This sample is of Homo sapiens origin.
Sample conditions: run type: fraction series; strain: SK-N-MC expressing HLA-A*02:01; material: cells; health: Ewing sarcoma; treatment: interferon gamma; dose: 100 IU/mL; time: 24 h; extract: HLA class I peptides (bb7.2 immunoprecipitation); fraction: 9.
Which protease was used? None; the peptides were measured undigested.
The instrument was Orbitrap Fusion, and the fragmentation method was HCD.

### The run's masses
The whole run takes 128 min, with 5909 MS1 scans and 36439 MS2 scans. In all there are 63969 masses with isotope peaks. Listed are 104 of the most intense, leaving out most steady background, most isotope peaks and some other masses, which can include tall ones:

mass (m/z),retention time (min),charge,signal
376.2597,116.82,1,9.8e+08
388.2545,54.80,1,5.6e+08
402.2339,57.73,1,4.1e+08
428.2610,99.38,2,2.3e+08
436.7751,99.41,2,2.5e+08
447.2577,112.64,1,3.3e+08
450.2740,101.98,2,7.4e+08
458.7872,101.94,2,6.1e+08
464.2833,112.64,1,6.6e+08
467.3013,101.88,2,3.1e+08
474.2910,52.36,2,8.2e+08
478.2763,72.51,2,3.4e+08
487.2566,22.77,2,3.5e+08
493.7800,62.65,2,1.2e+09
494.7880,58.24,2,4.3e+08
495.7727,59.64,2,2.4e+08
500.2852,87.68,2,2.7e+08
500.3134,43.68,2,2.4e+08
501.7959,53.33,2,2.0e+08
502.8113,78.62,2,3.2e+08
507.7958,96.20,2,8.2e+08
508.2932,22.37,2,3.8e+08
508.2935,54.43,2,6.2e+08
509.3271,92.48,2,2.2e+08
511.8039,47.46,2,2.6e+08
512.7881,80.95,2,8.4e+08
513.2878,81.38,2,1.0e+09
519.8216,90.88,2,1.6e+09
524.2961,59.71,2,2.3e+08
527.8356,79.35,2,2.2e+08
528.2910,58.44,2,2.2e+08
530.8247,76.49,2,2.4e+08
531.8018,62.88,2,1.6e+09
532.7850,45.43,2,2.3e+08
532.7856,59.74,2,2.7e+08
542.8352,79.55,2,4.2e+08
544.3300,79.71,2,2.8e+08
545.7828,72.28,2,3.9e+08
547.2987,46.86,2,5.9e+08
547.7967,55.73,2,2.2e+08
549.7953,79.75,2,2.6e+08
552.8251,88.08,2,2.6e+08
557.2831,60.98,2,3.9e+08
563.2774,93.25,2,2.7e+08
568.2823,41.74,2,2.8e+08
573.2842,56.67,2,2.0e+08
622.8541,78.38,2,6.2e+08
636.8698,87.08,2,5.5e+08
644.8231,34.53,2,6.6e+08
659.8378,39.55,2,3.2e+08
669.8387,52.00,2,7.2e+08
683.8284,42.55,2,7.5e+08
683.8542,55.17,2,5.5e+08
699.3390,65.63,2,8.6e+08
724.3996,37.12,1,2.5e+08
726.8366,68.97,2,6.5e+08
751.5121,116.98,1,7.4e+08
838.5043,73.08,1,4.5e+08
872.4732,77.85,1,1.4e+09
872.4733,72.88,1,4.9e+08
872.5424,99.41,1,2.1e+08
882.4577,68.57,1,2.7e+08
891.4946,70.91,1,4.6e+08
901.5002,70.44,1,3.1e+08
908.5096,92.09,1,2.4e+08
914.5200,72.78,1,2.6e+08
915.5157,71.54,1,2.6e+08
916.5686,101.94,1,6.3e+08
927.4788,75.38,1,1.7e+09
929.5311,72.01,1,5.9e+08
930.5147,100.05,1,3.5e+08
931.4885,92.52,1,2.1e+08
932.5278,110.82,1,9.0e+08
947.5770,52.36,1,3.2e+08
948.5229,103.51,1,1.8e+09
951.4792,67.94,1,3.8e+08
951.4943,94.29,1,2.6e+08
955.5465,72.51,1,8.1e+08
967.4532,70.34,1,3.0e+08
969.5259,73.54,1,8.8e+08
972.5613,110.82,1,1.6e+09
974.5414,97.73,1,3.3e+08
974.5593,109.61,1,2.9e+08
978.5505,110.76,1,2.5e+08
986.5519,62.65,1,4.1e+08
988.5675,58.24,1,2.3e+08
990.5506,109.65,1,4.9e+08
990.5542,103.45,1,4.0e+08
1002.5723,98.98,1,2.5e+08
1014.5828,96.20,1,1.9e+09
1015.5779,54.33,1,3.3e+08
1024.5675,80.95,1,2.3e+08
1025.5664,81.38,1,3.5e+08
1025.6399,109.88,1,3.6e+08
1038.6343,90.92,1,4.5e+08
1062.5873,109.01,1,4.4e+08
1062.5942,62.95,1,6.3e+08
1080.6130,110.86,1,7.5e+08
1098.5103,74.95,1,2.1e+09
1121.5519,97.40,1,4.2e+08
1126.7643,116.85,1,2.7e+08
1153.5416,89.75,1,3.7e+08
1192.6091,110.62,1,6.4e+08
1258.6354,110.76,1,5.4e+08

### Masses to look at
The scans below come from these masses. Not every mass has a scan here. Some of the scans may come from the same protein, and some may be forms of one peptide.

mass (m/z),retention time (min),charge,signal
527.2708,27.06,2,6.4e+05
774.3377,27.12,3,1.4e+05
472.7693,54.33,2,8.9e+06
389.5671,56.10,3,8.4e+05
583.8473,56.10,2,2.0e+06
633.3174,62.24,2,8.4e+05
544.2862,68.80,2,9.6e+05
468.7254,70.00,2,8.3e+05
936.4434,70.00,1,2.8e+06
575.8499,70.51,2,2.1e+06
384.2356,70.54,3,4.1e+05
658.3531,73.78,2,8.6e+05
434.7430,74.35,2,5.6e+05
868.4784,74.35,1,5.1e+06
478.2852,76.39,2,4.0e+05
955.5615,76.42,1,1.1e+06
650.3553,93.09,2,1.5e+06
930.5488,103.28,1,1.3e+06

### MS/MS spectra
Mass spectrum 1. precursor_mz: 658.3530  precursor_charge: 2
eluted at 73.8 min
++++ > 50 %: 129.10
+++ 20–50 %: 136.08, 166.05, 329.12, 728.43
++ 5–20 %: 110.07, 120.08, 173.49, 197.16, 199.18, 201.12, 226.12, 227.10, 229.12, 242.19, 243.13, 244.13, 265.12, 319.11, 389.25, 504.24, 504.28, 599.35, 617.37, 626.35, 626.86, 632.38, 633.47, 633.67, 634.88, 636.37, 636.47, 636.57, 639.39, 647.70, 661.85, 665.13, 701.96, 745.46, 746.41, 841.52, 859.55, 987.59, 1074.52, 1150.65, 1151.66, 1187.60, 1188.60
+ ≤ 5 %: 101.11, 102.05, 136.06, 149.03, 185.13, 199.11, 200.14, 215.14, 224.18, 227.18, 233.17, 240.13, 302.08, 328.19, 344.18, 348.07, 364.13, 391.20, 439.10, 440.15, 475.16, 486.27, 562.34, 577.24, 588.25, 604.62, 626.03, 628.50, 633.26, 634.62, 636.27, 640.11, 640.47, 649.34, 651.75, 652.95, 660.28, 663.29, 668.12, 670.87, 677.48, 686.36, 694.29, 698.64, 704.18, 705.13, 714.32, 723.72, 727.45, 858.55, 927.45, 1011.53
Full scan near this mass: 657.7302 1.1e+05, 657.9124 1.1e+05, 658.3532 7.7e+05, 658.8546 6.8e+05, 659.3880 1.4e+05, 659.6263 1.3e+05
Ranked matches:
1. KLFDKLLEYM(ox): confident, 99%
Protein: Apoptosis inhibitor 5 (API5, Q9BZZ5)
Marked peaks:
mz,ion
166.05,y_1
329.12,y_2
136.08,imm(Y)
728.43,b_6-NH3
1074.52,y_8
504.28,b_4
120.08,imm(F)
265.12,y_2-CH4SO
987.59,b_8
1188.60,y_9 13C
626.86,precursor-CH4SO(2+) 13C
632.38,b_5
1187.60,y_9
626.35,precursor-CH4SO(2+)
841.52,b_7-NH3
242.19,b_2
1150.65,b_9
745.46,b_6
389.25,b_3
224.18,b_2-H2O
101.11,a_1
649.34,precursor-H2O(2+)
486.27,b_4-H2O
858.55,b_7
440.15,y_3-H2O
927.45,y_7
391.20,FDK internal
102.05,imm(E)
727.45,b_6-H2O

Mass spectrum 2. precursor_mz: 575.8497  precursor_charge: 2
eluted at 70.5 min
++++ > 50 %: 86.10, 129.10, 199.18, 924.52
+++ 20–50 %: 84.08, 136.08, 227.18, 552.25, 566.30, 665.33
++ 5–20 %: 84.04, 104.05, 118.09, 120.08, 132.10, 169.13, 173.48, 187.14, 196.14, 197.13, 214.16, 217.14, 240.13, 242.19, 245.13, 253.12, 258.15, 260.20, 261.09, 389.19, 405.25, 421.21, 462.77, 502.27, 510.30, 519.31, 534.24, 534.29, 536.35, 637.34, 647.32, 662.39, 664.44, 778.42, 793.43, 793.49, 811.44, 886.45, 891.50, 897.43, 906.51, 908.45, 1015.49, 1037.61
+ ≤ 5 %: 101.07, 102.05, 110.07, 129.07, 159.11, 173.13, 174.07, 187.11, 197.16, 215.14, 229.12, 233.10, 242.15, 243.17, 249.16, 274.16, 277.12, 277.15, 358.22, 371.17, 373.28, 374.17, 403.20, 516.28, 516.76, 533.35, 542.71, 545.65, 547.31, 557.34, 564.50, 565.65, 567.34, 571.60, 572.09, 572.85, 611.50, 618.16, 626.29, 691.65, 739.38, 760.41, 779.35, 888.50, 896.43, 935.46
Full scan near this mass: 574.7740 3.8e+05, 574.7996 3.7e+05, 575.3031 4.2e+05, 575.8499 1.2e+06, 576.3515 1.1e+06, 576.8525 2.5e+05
Ranked matches:
1. ILMEKYLKL: confident, 99%
Protein: Integrator complex subunit 3 (INTS3, Q68E01)
Marked peaks:
mz,ion
86.10,imm(L/I)
199.18,a_2
924.52,y_7
227.18,b_2
136.08,imm(Y)
84.08,imm(K-NH3)
552.25,MEKY internal
519.31,y_8(2+)
260.20,y_2
778.42,b_6
1037.61,y_8
240.13,EK-H2O internal
217.14,LM-CO internal
793.49,y_6
462.77,y_7(2+)
664.44,y_5
891.50,b_7
389.19,MEK internal
421.21,EKY internal
510.30,b_8(2+)
906.51,y_7-H2O
536.35,y_4
405.25,KYL internal
258.15,EK internal
84.04,imm(E-H2O)
261.09,ME internal
245.13,LM internal
534.29,EKYL internal
104.05,imm(M)
502.27,LMEK internal
132.10,y_1
242.19,y_2-H2O
533.35,KYLK internal
249.16,YL-CO internal
102.05,imm(E)
374.17,LME internal
233.10,ME-CO internal
403.20,EKY-H2O internal
760.41,b_6-H2O
277.15,YL internal
243.17,y_2-NH3
371.17,MEK-H2O internal
567.34,precursor-NH3(2+)
373.28,y_3
358.22,b_3

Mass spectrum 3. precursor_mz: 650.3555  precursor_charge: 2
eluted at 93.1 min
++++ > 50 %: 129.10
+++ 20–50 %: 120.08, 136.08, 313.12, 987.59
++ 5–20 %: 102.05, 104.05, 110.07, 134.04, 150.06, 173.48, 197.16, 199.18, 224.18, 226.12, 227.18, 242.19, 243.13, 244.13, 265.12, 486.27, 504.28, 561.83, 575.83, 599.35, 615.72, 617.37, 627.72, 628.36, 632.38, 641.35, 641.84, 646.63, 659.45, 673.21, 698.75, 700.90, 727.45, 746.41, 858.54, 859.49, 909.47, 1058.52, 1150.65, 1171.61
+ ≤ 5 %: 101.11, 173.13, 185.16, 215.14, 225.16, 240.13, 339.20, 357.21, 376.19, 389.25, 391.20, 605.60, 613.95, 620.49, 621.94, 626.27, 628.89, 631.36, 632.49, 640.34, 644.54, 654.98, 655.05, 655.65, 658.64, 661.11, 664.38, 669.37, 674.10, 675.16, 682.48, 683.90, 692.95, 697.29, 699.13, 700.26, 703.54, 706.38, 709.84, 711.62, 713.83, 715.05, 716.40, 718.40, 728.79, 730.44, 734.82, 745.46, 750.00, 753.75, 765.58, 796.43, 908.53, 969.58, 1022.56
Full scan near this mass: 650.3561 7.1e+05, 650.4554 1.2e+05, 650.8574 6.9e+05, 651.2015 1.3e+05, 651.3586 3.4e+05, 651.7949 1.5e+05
Relative to scan 1, this peptide measures about 15.99 Da lighter. Shared peaks include scan 1's b_2, b_3, b_4, b_5, b_6, b_7, b_8 and b_9. Shifted by that mass: that scan's y_1 to 150.06, y_2 to 313.12, y_8 to 1058.52, y_9 to 1171.61.
Ranked matches:
1. KLFDKLLEYM: confident, 99%
Protein: Apoptosis inhibitor 5 (API5, Q9BZZ5)
Marked peaks:
mz,ion
136.08,imm(Y)
120.08,imm(F)
987.59,b_8
313.12,y_2
504.28,b_4
1058.52,y_8
150.06,y_1
575.83,b_9(2+)
858.54,b_7
1171.61,y_9
102.05,imm(E)
104.05,imm(M)
242.19,b_2
486.27,b_4-H2O
224.18,b_2-H2O
641.84,precursor-NH3(2+)
727.45,b_6-H2O
632.38,b_5
1150.65,b_9
641.35,precursor-H2O(2+)
225.16,b_2-NH3
391.20,FDK internal
101.11,a_1
745.46,b_6
389.25,b_3
796.43,y_6
376.19,LFD internal
969.58,b_8-H2O
357.21,DKL internal

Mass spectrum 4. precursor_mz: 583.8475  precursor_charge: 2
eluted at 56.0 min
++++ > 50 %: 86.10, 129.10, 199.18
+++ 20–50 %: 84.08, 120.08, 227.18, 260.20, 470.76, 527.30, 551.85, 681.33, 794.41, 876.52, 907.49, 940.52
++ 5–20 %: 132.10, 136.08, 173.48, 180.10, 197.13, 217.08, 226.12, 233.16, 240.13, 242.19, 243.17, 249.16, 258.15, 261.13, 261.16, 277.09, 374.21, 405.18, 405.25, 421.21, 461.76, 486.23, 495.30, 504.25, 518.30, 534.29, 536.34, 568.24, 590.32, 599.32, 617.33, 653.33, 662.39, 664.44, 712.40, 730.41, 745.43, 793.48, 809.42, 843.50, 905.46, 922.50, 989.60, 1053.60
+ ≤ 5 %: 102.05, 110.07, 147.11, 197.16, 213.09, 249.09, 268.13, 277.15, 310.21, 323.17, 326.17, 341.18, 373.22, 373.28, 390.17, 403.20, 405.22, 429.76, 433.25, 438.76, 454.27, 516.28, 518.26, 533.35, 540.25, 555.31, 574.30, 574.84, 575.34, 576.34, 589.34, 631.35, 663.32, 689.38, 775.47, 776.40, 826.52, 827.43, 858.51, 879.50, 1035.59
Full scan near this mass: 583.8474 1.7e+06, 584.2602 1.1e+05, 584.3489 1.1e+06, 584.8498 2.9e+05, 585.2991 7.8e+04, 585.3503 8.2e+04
Against scan 2, the neutral mass is about 16.00 Da heavier. Recurring here: that scan's b_2, y_1, y_2, y_3, y_4, y_5 and y_6. Moved by the same mass, divided by the ion's charge: scan 2's b_3 to 374.21, b_6 to 794.41, b_7 to 907.49, b_8(2+) to 518.30, y_7 to 940.52.
Ranked matches:
1. ILM(ox)EKYLKL: confident, 99%
Protein: Integrator complex subunit 3 (INTS3, Q68E01)
Marked peaks:
mz,ion
86.10,imm(L/I)
199.18,a_2
527.30,y_8(2+)
940.52,y_7
84.08,imm(K-NH3)
260.20,y_2
227.18,b_2
907.49,b_7
794.41,b_6
876.52,y_7-CH4SO
470.76,y_7(2+)
551.85,precursor-CH4SO(2+)
793.48,y_6
136.08,imm(Y)
1053.60,y_8
240.13,EK-H2O internal
730.41,b_6-CH4SO
518.30,b_8(2+)
568.24,M(ox)EKY internal
495.30,y_8-CH4SO(2+)
843.50,b_7-CH4SO
132.10,y_1
277.09,M(ox)E internal
461.76,y_7-H2O(2+)
242.19,y_2-H2O
374.21,b_3
536.34,y_4
249.16,YL-CO internal
421.21,EKY internal
258.15,EK internal
922.50,y_7-H2O
989.60,y_8-CH4SO
405.25,KYL internal
243.17,y_2-NH3
664.44,y_5
261.13,LM(ox) internal
405.18,M(ox)EK internal
534.29,EKYL internal
373.28,y_3
249.09,M(ox)E-CO internal
631.35,b_5
390.17,LM(ox)E internal
533.35,KYLK internal
775.47,y_6-H2O
776.40,b_6-H2O
1035.59,b_8
518.26,LM(ox)EK internal
438.76,y_7-CH4SO(2+)
879.50,a_7
403.20,EKY-H2O internal
102.05,imm(E)
575.34,precursor-H2O(2+) 13C
277.15,YL internal
310.21,b_3-CH4SO
574.84,precursor-H2O(2+)

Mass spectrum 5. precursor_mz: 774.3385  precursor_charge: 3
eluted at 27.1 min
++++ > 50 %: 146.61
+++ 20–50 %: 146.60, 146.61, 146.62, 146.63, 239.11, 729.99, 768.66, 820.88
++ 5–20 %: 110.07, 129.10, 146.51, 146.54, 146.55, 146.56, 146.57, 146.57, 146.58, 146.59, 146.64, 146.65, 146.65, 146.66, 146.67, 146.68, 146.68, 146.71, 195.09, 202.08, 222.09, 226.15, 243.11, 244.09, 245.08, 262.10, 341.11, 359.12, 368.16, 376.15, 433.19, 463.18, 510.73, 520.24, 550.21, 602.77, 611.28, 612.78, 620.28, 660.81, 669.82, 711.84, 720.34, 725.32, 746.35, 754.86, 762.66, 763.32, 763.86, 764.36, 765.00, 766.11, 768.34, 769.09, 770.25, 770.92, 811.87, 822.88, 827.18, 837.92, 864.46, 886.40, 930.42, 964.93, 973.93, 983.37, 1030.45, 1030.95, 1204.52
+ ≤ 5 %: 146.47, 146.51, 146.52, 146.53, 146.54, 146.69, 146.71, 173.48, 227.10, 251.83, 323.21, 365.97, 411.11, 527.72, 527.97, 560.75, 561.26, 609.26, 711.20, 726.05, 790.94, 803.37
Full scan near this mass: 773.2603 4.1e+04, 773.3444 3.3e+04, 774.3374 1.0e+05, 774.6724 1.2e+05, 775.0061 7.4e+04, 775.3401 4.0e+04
Ranked matches:
1. THETGTTHTATTVTSNMSSNQD: confident, 99%
Protein: Host cell factor 1 (HCFC1, P51610)
Marked peaks:
mz,ion
768.66,precursor-NH3(3+)
239.11,b_2
820.88,b_16(2+)
886.40,b_17(2+)
1030.95,b_20(2+) 13C
660.81,b_13-H2O(2+)
669.82,b_13(2+)
368.16,b_3
245.08,y_2-NH3
611.28,b_12-H2O(2+)
720.34,b_14(2+)
811.87,b_16-H2O(2+)
244.09,y_2-H2O
983.37,y_9
768.34,precursor-H2O(3+)
262.10,y_2
550.21,y_5
110.07,imm(H)
1030.45,b_20(2+)
376.15,y_3
754.86,b_15-H2O(2+)
620.28,b_12(2+)
463.18,y_4
764.36,b_15(2+) 13C
359.12,y_3-NH3
763.86,b_15(2+)
433.19,b_8(2+)
561.26,b_11-H2O(2+) 13C
560.75,b_11-H2O(2+)
609.26,b_6-H2O

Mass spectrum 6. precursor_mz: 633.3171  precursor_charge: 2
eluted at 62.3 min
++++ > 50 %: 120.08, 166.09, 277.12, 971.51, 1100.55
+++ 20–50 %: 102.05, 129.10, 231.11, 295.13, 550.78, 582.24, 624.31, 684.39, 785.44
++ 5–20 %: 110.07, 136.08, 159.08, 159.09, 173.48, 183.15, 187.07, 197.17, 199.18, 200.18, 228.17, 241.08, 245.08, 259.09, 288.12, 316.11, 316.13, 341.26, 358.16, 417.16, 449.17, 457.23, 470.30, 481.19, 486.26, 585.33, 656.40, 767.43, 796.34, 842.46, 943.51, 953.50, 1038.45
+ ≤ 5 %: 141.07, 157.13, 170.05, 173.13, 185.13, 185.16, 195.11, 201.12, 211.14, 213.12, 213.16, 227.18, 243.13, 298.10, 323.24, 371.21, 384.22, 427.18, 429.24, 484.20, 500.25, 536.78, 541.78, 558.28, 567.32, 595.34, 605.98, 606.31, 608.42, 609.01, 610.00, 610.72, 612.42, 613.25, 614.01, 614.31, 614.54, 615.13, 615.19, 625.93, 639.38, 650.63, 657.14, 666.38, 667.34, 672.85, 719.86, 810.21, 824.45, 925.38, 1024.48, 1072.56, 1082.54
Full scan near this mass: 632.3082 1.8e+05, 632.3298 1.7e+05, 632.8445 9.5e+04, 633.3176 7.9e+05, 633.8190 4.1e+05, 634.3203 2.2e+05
Ranked matches:
1. KVLEDVTGEEF: confident, 99%
Protein: Apoptosis inhibitor 5 (API5, Q9BZZ5)
Marked peaks:
mz,ion
166.09,y_1
1100.55,b_10
971.51,b_9
120.08,imm(F)
277.12,y_2-H2O
550.78,b_10(2+)
684.39,b_6
785.44,b_7
102.05,imm(E)
582.24,y_5
295.13,y_2
624.31,precursor-H2O(2+)
585.33,b_5
842.46,b_8
187.07,GE internal
470.30,b_4
159.08,TG internal
358.16,LED internal
417.16,TGEE internal
341.26,b_3
486.26,b_9(2+)
481.19,y_4
316.11,GEE internal
943.51,a_9
228.17,b_2
241.08,EE-H2O internal
457.23,VLED internal
288.12,TGE internal
656.40,a_6
953.50,b_9-H2O
796.34,y_7
200.18,a_2
767.43,b_7-H2O
245.08,ED internal
259.09,EE internal
1082.54,b_10-H2O
141.07,TG-H2O internal
824.45,b_8-H2O
1072.56,a_10
185.16,VL-CO internal
925.38,y_8
298.10,GEE-H2O internal
201.12,VT internal
173.13,VT-CO internal
243.13,LE internal
384.22,b_7-H2O(2+)
567.32,b_5-H2O
211.14,b_2-NH3
666.38,b_6-H2O
213.16,VL internal
323.24,b_3-H2O
541.78,b_10-H2O(2+)

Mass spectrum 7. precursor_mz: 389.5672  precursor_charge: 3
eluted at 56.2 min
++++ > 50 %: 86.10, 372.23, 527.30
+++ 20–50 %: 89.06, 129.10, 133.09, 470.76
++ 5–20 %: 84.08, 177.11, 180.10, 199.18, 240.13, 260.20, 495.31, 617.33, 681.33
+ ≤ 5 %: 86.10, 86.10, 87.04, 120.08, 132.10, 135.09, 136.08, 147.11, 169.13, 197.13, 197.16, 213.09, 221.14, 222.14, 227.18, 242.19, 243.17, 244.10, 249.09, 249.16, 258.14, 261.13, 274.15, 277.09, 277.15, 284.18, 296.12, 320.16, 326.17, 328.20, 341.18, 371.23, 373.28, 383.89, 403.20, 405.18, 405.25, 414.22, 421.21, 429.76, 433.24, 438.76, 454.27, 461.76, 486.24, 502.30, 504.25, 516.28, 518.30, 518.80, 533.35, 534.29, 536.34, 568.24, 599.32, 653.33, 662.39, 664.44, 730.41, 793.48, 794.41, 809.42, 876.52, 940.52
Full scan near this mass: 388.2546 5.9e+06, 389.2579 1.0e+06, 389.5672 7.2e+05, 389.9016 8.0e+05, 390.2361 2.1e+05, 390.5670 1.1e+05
Same neutral mass as scan 4, in a different charge state and at about the same time. Recurring here: scan 4's y_2, y_3, y_4, y_5, y_6, y_7, y_7(2+) and y_8(2+).
Ranked matches:
1. ILM(ox)EKYLKL: confident, 99%
Protein: Integrator complex subunit 3 (INTS3, Q68E01)
Marked peaks:
mz,ion
527.30,y_8(2+)
86.10,imm(L/I)
470.76,y_7(2+)
84.08,imm(K-NH3)
199.18,a_2
260.20,y_2
495.31,y_8-CH4SO(2+)
136.08,imm(Y)
794.41,b_6
461.76,y_7-H2O(2+)
438.76,y_7-CH4SO(2+)
793.48,y_6
132.10,y_1
421.21,EKY internal
227.18,b_2
536.34,y_4
730.41,b_6-CH4SO
534.29,EKYL internal
242.19,y_2-H2O
568.24,M(ox)EKY internal
518.80,y_8-NH3(2+)
405.25,KYL internal
403.20,EKY-H2O internal
664.44,y_5
243.17,y_2-NH3
518.30,b_8(2+)
373.28,y_3
940.52,y_7
876.52,y_7-CH4SO
533.35,KYLK internal
405.18,M(ox)EK internal
383.89,precursor-NH3(3+)

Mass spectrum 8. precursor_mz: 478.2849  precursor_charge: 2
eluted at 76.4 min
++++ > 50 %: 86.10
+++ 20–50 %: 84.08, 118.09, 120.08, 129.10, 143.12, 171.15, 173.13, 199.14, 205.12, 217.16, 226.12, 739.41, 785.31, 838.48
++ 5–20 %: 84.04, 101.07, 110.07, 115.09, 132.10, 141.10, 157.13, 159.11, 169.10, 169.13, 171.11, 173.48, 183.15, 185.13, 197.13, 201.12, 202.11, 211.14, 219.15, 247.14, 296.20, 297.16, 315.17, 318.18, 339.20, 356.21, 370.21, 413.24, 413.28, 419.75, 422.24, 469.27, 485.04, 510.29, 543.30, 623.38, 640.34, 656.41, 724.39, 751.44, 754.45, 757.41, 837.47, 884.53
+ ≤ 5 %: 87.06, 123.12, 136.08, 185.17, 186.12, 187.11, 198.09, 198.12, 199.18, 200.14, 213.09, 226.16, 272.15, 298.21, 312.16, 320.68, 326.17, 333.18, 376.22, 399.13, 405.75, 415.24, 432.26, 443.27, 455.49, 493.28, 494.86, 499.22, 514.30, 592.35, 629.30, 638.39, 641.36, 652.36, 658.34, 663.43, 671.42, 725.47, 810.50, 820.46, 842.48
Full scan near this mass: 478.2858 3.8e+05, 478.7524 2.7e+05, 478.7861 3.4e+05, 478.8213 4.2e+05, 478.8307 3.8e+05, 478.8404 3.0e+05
Ranked matches:
1. FVAPQPVVV: confident, 99%
Protein: Host cell factor 1 (HCFC1, P51610)
Marked peaks:
mz,ion
118.09,y_1
739.41,b_7
120.08,imm(F)
838.48,b_8
217.16,y_2
199.14,y_2-H2O
101.07,imm(Q)
84.04,imm(Q-NH3)
543.30,b_5
219.15,a_2
247.14,b_2
413.28,y_4
422.24,PQPV internal
297.16,APQ internal
640.34,b_6
318.18,b_3
296.20,PVV internal
415.24,b_4
298.21,y_3-H2O
638.39,y_6

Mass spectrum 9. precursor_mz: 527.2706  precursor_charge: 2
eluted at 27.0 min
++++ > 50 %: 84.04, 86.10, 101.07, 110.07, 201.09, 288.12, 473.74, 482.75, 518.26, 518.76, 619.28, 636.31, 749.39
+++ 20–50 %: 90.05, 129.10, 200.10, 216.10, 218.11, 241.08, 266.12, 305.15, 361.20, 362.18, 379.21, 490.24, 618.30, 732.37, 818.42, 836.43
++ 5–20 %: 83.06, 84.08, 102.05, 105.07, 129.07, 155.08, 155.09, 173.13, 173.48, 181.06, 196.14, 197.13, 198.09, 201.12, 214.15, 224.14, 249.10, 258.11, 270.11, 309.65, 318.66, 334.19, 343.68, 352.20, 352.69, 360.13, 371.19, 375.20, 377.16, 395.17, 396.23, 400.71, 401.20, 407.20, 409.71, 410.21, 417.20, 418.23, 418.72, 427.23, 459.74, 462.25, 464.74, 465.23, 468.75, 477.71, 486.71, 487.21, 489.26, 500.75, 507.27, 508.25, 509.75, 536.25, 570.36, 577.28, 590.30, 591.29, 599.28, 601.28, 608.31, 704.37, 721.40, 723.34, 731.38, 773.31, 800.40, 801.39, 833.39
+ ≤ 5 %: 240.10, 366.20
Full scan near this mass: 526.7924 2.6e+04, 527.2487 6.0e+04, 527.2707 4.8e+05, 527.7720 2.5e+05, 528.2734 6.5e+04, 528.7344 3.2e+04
Ranked matches:
1. QLHQEISQA: confident, 98%
Protein: Mitochondrial Rho GTPase 1 (RHOT1, Q8IXI2)
Marked peaks:
mz,ion
749.39,b_6
86.10,imm(L/I)
518.76,precursor-NH3(2+)
482.75,b_8(2+)
518.26,precursor-H2O(2+)
84.04,imm(E-H2O)
636.31,b_5
101.07,a_1
473.74,b_8-H2O(2+)
110.07,imm(H)
619.28,b_5-NH3
201.09,y_2-NH3
288.12,y_3-NH3
216.10,SQ internal
200.10,y_2-H2O
379.21,b_3
836.43,b_7
305.15,y_3
732.37,b_6-NH3
218.11,y_2
361.20,b_3-H2O
818.42,b_7-H2O
618.30,b_5-H2O
266.12,HQ internal
490.24,b_4-NH3
90.05,y_1
362.18,b_3-NH3
395.17,HQE internal
507.27,b_4
377.16,HQE-H2O internal
508.25,LHQE internal
173.13,IS-CO internal
731.38,b_6-H2O
418.23,y_4
489.26,b_4-H2O
375.20,b_6(2+)
309.65,b_5-H2O(2+)
409.71,b_7-H2O(2+)
224.14,b_2-H2O
418.72,b_7(2+)
318.66,b_5(2+)
258.11,QE internal
721.40,a_6
401.20,y_4-NH3
198.09,SQ-H2O internal
214.15,a_2
102.05,imm(E)
410.21,b_7-NH3(2+)
201.12,IS internal
608.31,a_5
371.19,QEI internal
240.10,QE-H2O internal
366.20,b_6-H2O(2+)

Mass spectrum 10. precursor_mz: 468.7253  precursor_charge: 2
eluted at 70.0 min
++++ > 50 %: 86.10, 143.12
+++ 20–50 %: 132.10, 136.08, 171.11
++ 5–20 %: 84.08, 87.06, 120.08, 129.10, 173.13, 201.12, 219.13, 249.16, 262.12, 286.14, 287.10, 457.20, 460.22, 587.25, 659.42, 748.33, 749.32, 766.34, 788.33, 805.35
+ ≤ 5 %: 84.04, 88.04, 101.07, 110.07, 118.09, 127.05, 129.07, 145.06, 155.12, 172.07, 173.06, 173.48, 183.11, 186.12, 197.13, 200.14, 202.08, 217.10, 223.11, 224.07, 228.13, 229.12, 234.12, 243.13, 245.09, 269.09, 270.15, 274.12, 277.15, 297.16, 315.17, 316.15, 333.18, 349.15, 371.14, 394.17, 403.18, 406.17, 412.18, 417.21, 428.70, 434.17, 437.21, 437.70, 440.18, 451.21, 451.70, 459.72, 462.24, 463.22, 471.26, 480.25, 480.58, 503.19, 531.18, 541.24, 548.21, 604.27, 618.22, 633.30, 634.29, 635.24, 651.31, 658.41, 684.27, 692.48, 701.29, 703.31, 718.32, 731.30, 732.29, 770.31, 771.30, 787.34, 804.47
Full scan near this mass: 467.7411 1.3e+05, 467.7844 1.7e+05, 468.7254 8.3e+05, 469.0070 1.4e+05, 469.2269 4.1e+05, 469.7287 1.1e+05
Ranked matches:
1. GLDGNFNSI: confident, 99%
Protein: Zinc finger homeobox protein 4 (ZFHX4, Q86UP3)
Marked peaks:
mz,ion
86.10,imm(L/I)
143.12,a_2
132.10,y_1
171.11,b_2
219.13,y_2
120.08,imm(F)
805.35,b_8
87.06,imm(N)
748.33,y_7-H2O
788.33,b_8-NH3
749.32,y_7-NH3
287.10,DGN internal
460.22,precursor-NH3(2+)
286.14,b_3
766.34,y_7
201.12,y_2-H2O
457.20,b_5
587.25,b_6-NH3
262.12,NF internal
701.29,b_7-NH3
440.18,b_5-NH3
787.34,b_8-H2O
480.25,y_4
718.32,b_7
459.72,precursor-H2O(2+)
333.18,y_3
173.06,DG internal
434.17,DGNF internal
88.04,imm(D)
315.17,y_3-H2O
462.24,y_4-H2O
463.22,y_4-NH3
604.27,b_6
202.08,NS internal
349.15,FNS internal
172.07,GN internal
316.15,y_3-NH3
234.12,NF-CO internal
633.30,y_6-H2O
229.12,LD internal
634.29,y_6-NH3
651.31,y_6
145.06,DG-CO internal

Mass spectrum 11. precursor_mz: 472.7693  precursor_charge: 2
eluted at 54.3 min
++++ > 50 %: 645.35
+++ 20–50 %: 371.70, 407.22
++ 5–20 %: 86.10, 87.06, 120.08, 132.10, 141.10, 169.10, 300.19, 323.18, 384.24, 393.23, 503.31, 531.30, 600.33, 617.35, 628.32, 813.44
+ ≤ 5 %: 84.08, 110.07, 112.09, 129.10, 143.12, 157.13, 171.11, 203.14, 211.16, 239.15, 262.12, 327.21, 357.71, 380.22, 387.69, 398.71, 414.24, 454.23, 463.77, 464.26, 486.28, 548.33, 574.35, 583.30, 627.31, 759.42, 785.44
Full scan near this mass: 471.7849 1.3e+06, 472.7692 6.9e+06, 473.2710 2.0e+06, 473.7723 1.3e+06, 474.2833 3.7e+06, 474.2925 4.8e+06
Ranked matches:
1. RVAGFNPAL: confident, 99%
Protein: Torsin-1A-interacting protein 2, isoform IFRG15 (TOR1AIP2, Q9H496)
Marked peaks:
mz,ion
645.35,b_6
371.70,b_7(2+)
407.22,b_8(2+)
617.35,a_6
531.30,b_5
120.08,imm(F)
300.19,y_3
86.10,imm(L/I)
384.24,b_4
503.31,a_5
813.44,b_8
87.06,imm(N)
169.10,PA internal
323.18,b_6(2+)
132.10,y_1
628.32,b_6-NH3
141.10,PA-CO internal
464.26,precursor-NH3(2+)
785.44,a_8
463.77,precursor-H2O(2+)
143.12,VA-CO internal
327.21,b_3
398.71,b_8-NH3(2+)
239.15,b_2-NH3
262.12,FN internal
414.24,y_4
203.14,y_2
171.11,VA internal
112.09,imm(R-NH3)

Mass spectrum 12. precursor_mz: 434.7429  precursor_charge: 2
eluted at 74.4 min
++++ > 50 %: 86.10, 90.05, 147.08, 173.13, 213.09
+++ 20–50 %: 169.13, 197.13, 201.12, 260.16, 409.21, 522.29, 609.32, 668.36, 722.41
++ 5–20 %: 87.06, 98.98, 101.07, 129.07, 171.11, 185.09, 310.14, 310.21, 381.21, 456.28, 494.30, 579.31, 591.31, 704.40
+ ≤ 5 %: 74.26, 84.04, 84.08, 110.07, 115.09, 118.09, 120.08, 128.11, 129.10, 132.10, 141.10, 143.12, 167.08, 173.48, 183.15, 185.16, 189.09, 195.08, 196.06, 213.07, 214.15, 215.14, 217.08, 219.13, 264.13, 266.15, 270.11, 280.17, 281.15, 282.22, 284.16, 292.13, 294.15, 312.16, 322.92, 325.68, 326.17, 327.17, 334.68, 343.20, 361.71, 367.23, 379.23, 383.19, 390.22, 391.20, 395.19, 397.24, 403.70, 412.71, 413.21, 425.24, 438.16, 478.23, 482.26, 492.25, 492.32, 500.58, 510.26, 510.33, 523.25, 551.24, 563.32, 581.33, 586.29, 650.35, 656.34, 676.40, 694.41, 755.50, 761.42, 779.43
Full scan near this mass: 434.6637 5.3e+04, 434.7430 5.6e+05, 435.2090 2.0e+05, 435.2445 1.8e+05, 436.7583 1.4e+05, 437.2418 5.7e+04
Ranked matches:
1. SLPDPVLGA: confident, 99%
Protein: Solute carrier family 23 member 2 (SLC23A2, Q9UGH3)
Marked peaks:
mz,ion
173.13,a_2
147.08,y_2
86.10,imm(L/I)
213.09,PD internal
90.05,y_1
668.36,y_7
409.21,PDPV internal
169.13,PV-CO internal
201.12,b_2
197.13,PV internal
260.16,y_3
522.29,PDPVL internal
722.41,b_7
609.32,b_6
310.14,PDP internal
704.40,b_7-H2O
579.31,PDPVLG internal
591.31,b_6-H2O
310.21,PVL internal
171.11,LG internal
456.28,y_5
185.09,PD-CO internal
129.07,y_2-H2O
779.43,b_8
312.16,DPV internal
694.41,a_7
510.26,b_5
413.21,b_4
492.25,b_5-H2O
326.17,LPD internal
650.35,y_7-H2O
761.42,b_8-H2O
280.17,b_3-H2O
581.33,a_6
143.12,LG-CO internal
425.24,DPVL internal
482.26,a_5
395.19,b_4-H2O
367.23,PVLG internal

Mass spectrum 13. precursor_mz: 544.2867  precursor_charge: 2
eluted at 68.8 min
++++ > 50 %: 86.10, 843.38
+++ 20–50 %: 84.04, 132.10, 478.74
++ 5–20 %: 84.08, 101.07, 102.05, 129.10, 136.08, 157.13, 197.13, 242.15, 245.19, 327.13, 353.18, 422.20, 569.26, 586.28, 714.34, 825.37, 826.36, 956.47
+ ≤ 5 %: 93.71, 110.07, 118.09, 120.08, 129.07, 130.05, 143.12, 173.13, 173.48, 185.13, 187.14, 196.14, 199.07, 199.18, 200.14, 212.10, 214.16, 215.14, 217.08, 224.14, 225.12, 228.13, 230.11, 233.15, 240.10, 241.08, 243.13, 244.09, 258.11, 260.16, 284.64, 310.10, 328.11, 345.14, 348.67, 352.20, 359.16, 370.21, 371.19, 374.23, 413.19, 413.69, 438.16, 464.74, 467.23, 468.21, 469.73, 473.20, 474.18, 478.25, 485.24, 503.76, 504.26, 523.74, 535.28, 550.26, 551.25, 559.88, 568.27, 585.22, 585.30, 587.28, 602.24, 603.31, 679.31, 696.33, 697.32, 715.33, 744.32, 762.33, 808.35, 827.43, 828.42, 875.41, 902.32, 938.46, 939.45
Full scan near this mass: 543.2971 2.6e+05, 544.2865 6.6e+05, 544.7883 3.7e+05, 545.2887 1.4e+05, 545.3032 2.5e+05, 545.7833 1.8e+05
Ranked matches:
1. QLQDTQELL: confident, 99%
Protein: Myosin-9 (MYH9, P35579) (or a close relative)
Marked peaks:
mz,ion
86.10,imm(L/I)
843.38,b_7
132.10,y_1
84.04,imm(E-H2O)
245.19,y_2
956.47,b_8
101.07,a_1
102.05,imm(E)
826.36,b_7-NH3
825.37,b_7-H2O
714.34,b_6
569.26,b_5-NH3
353.18,b_3-NH3
586.28,b_5
242.15,b_2
327.13,QDT-H2O internal
535.28,precursor-H2O(2+)
258.11,QE internal
696.33,b_6-H2O
467.23,b_4-H2O
225.12,b_2-NH3
224.14,b_2-H2O
370.21,b_3
568.27,b_5-H2O
214.16,a_2
485.24,b_4
939.45,b_8-NH3
938.46,b_8-H2O
352.20,b_3-H2O
240.10,QE-H2O internal
230.11,TQ internal
215.14,EL-CO internal
697.32,b_6-NH3
243.13,EL internal
244.09,QD internal
468.21,b_4-NH3
371.19,QEL internal
374.23,y_3
345.14,QDT internal
217.08,DT internal
359.16,TQE internal
474.18,DTQE internal
212.10,TQ-H2O internal
473.20,QDTQ internal
199.07,DT-H2O internal

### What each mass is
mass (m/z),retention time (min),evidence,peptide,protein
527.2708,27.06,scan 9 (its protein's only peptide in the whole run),QLHQEISQA,RHOT1 (rests on one peptide)
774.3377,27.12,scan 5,THETGTTHTATTVTSNMSSNQD,HCFC1
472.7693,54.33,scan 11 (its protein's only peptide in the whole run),RVAGFNPAL,TOR1AIP2 (rests on one peptide)
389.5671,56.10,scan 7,ILM(ox)EKYLKL,INTS3
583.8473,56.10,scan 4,ILM(ox)EKYLKL,INTS3
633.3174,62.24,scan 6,KVLEDVTGEEF,API5
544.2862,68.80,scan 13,QLQDTQELL,MYH9 (or a close relative)
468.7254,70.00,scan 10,GLDGNFNSI,ZFHX4
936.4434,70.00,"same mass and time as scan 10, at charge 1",GLDGNFNSI,ZFHX4
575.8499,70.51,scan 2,ILMEKYLKL,INTS3
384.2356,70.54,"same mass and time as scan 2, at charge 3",ILMEKYLKL,INTS3
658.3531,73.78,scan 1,KLFDKLLEYM(ox),API5
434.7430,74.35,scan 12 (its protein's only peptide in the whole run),SLPDPVLGA,SLC23A2 (rests on one peptide)
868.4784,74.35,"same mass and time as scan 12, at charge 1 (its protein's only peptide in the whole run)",SLPDPVLGA,SLC23A2 (rests on one peptide)
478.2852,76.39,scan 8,FVAPQPVVV,HCFC1
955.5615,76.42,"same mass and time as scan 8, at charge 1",FVAPQPVVV,HCFC1
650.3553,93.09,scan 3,KLFDKLLEYM,API5
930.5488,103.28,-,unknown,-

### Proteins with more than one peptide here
- Scans 1, 3 and 6: 2 peptides of Apoptosis inhibitor 5 (API5, Q9BZZ5). These scans cover residues 181-191 and 309-318 of its 524 residues.
- Scans 5 and 8: 2 peptides of Host cell factor 1 (HCFC1, P51610). These scans cover residues 1424-1445 and 1761-1769 of its 2035 residues.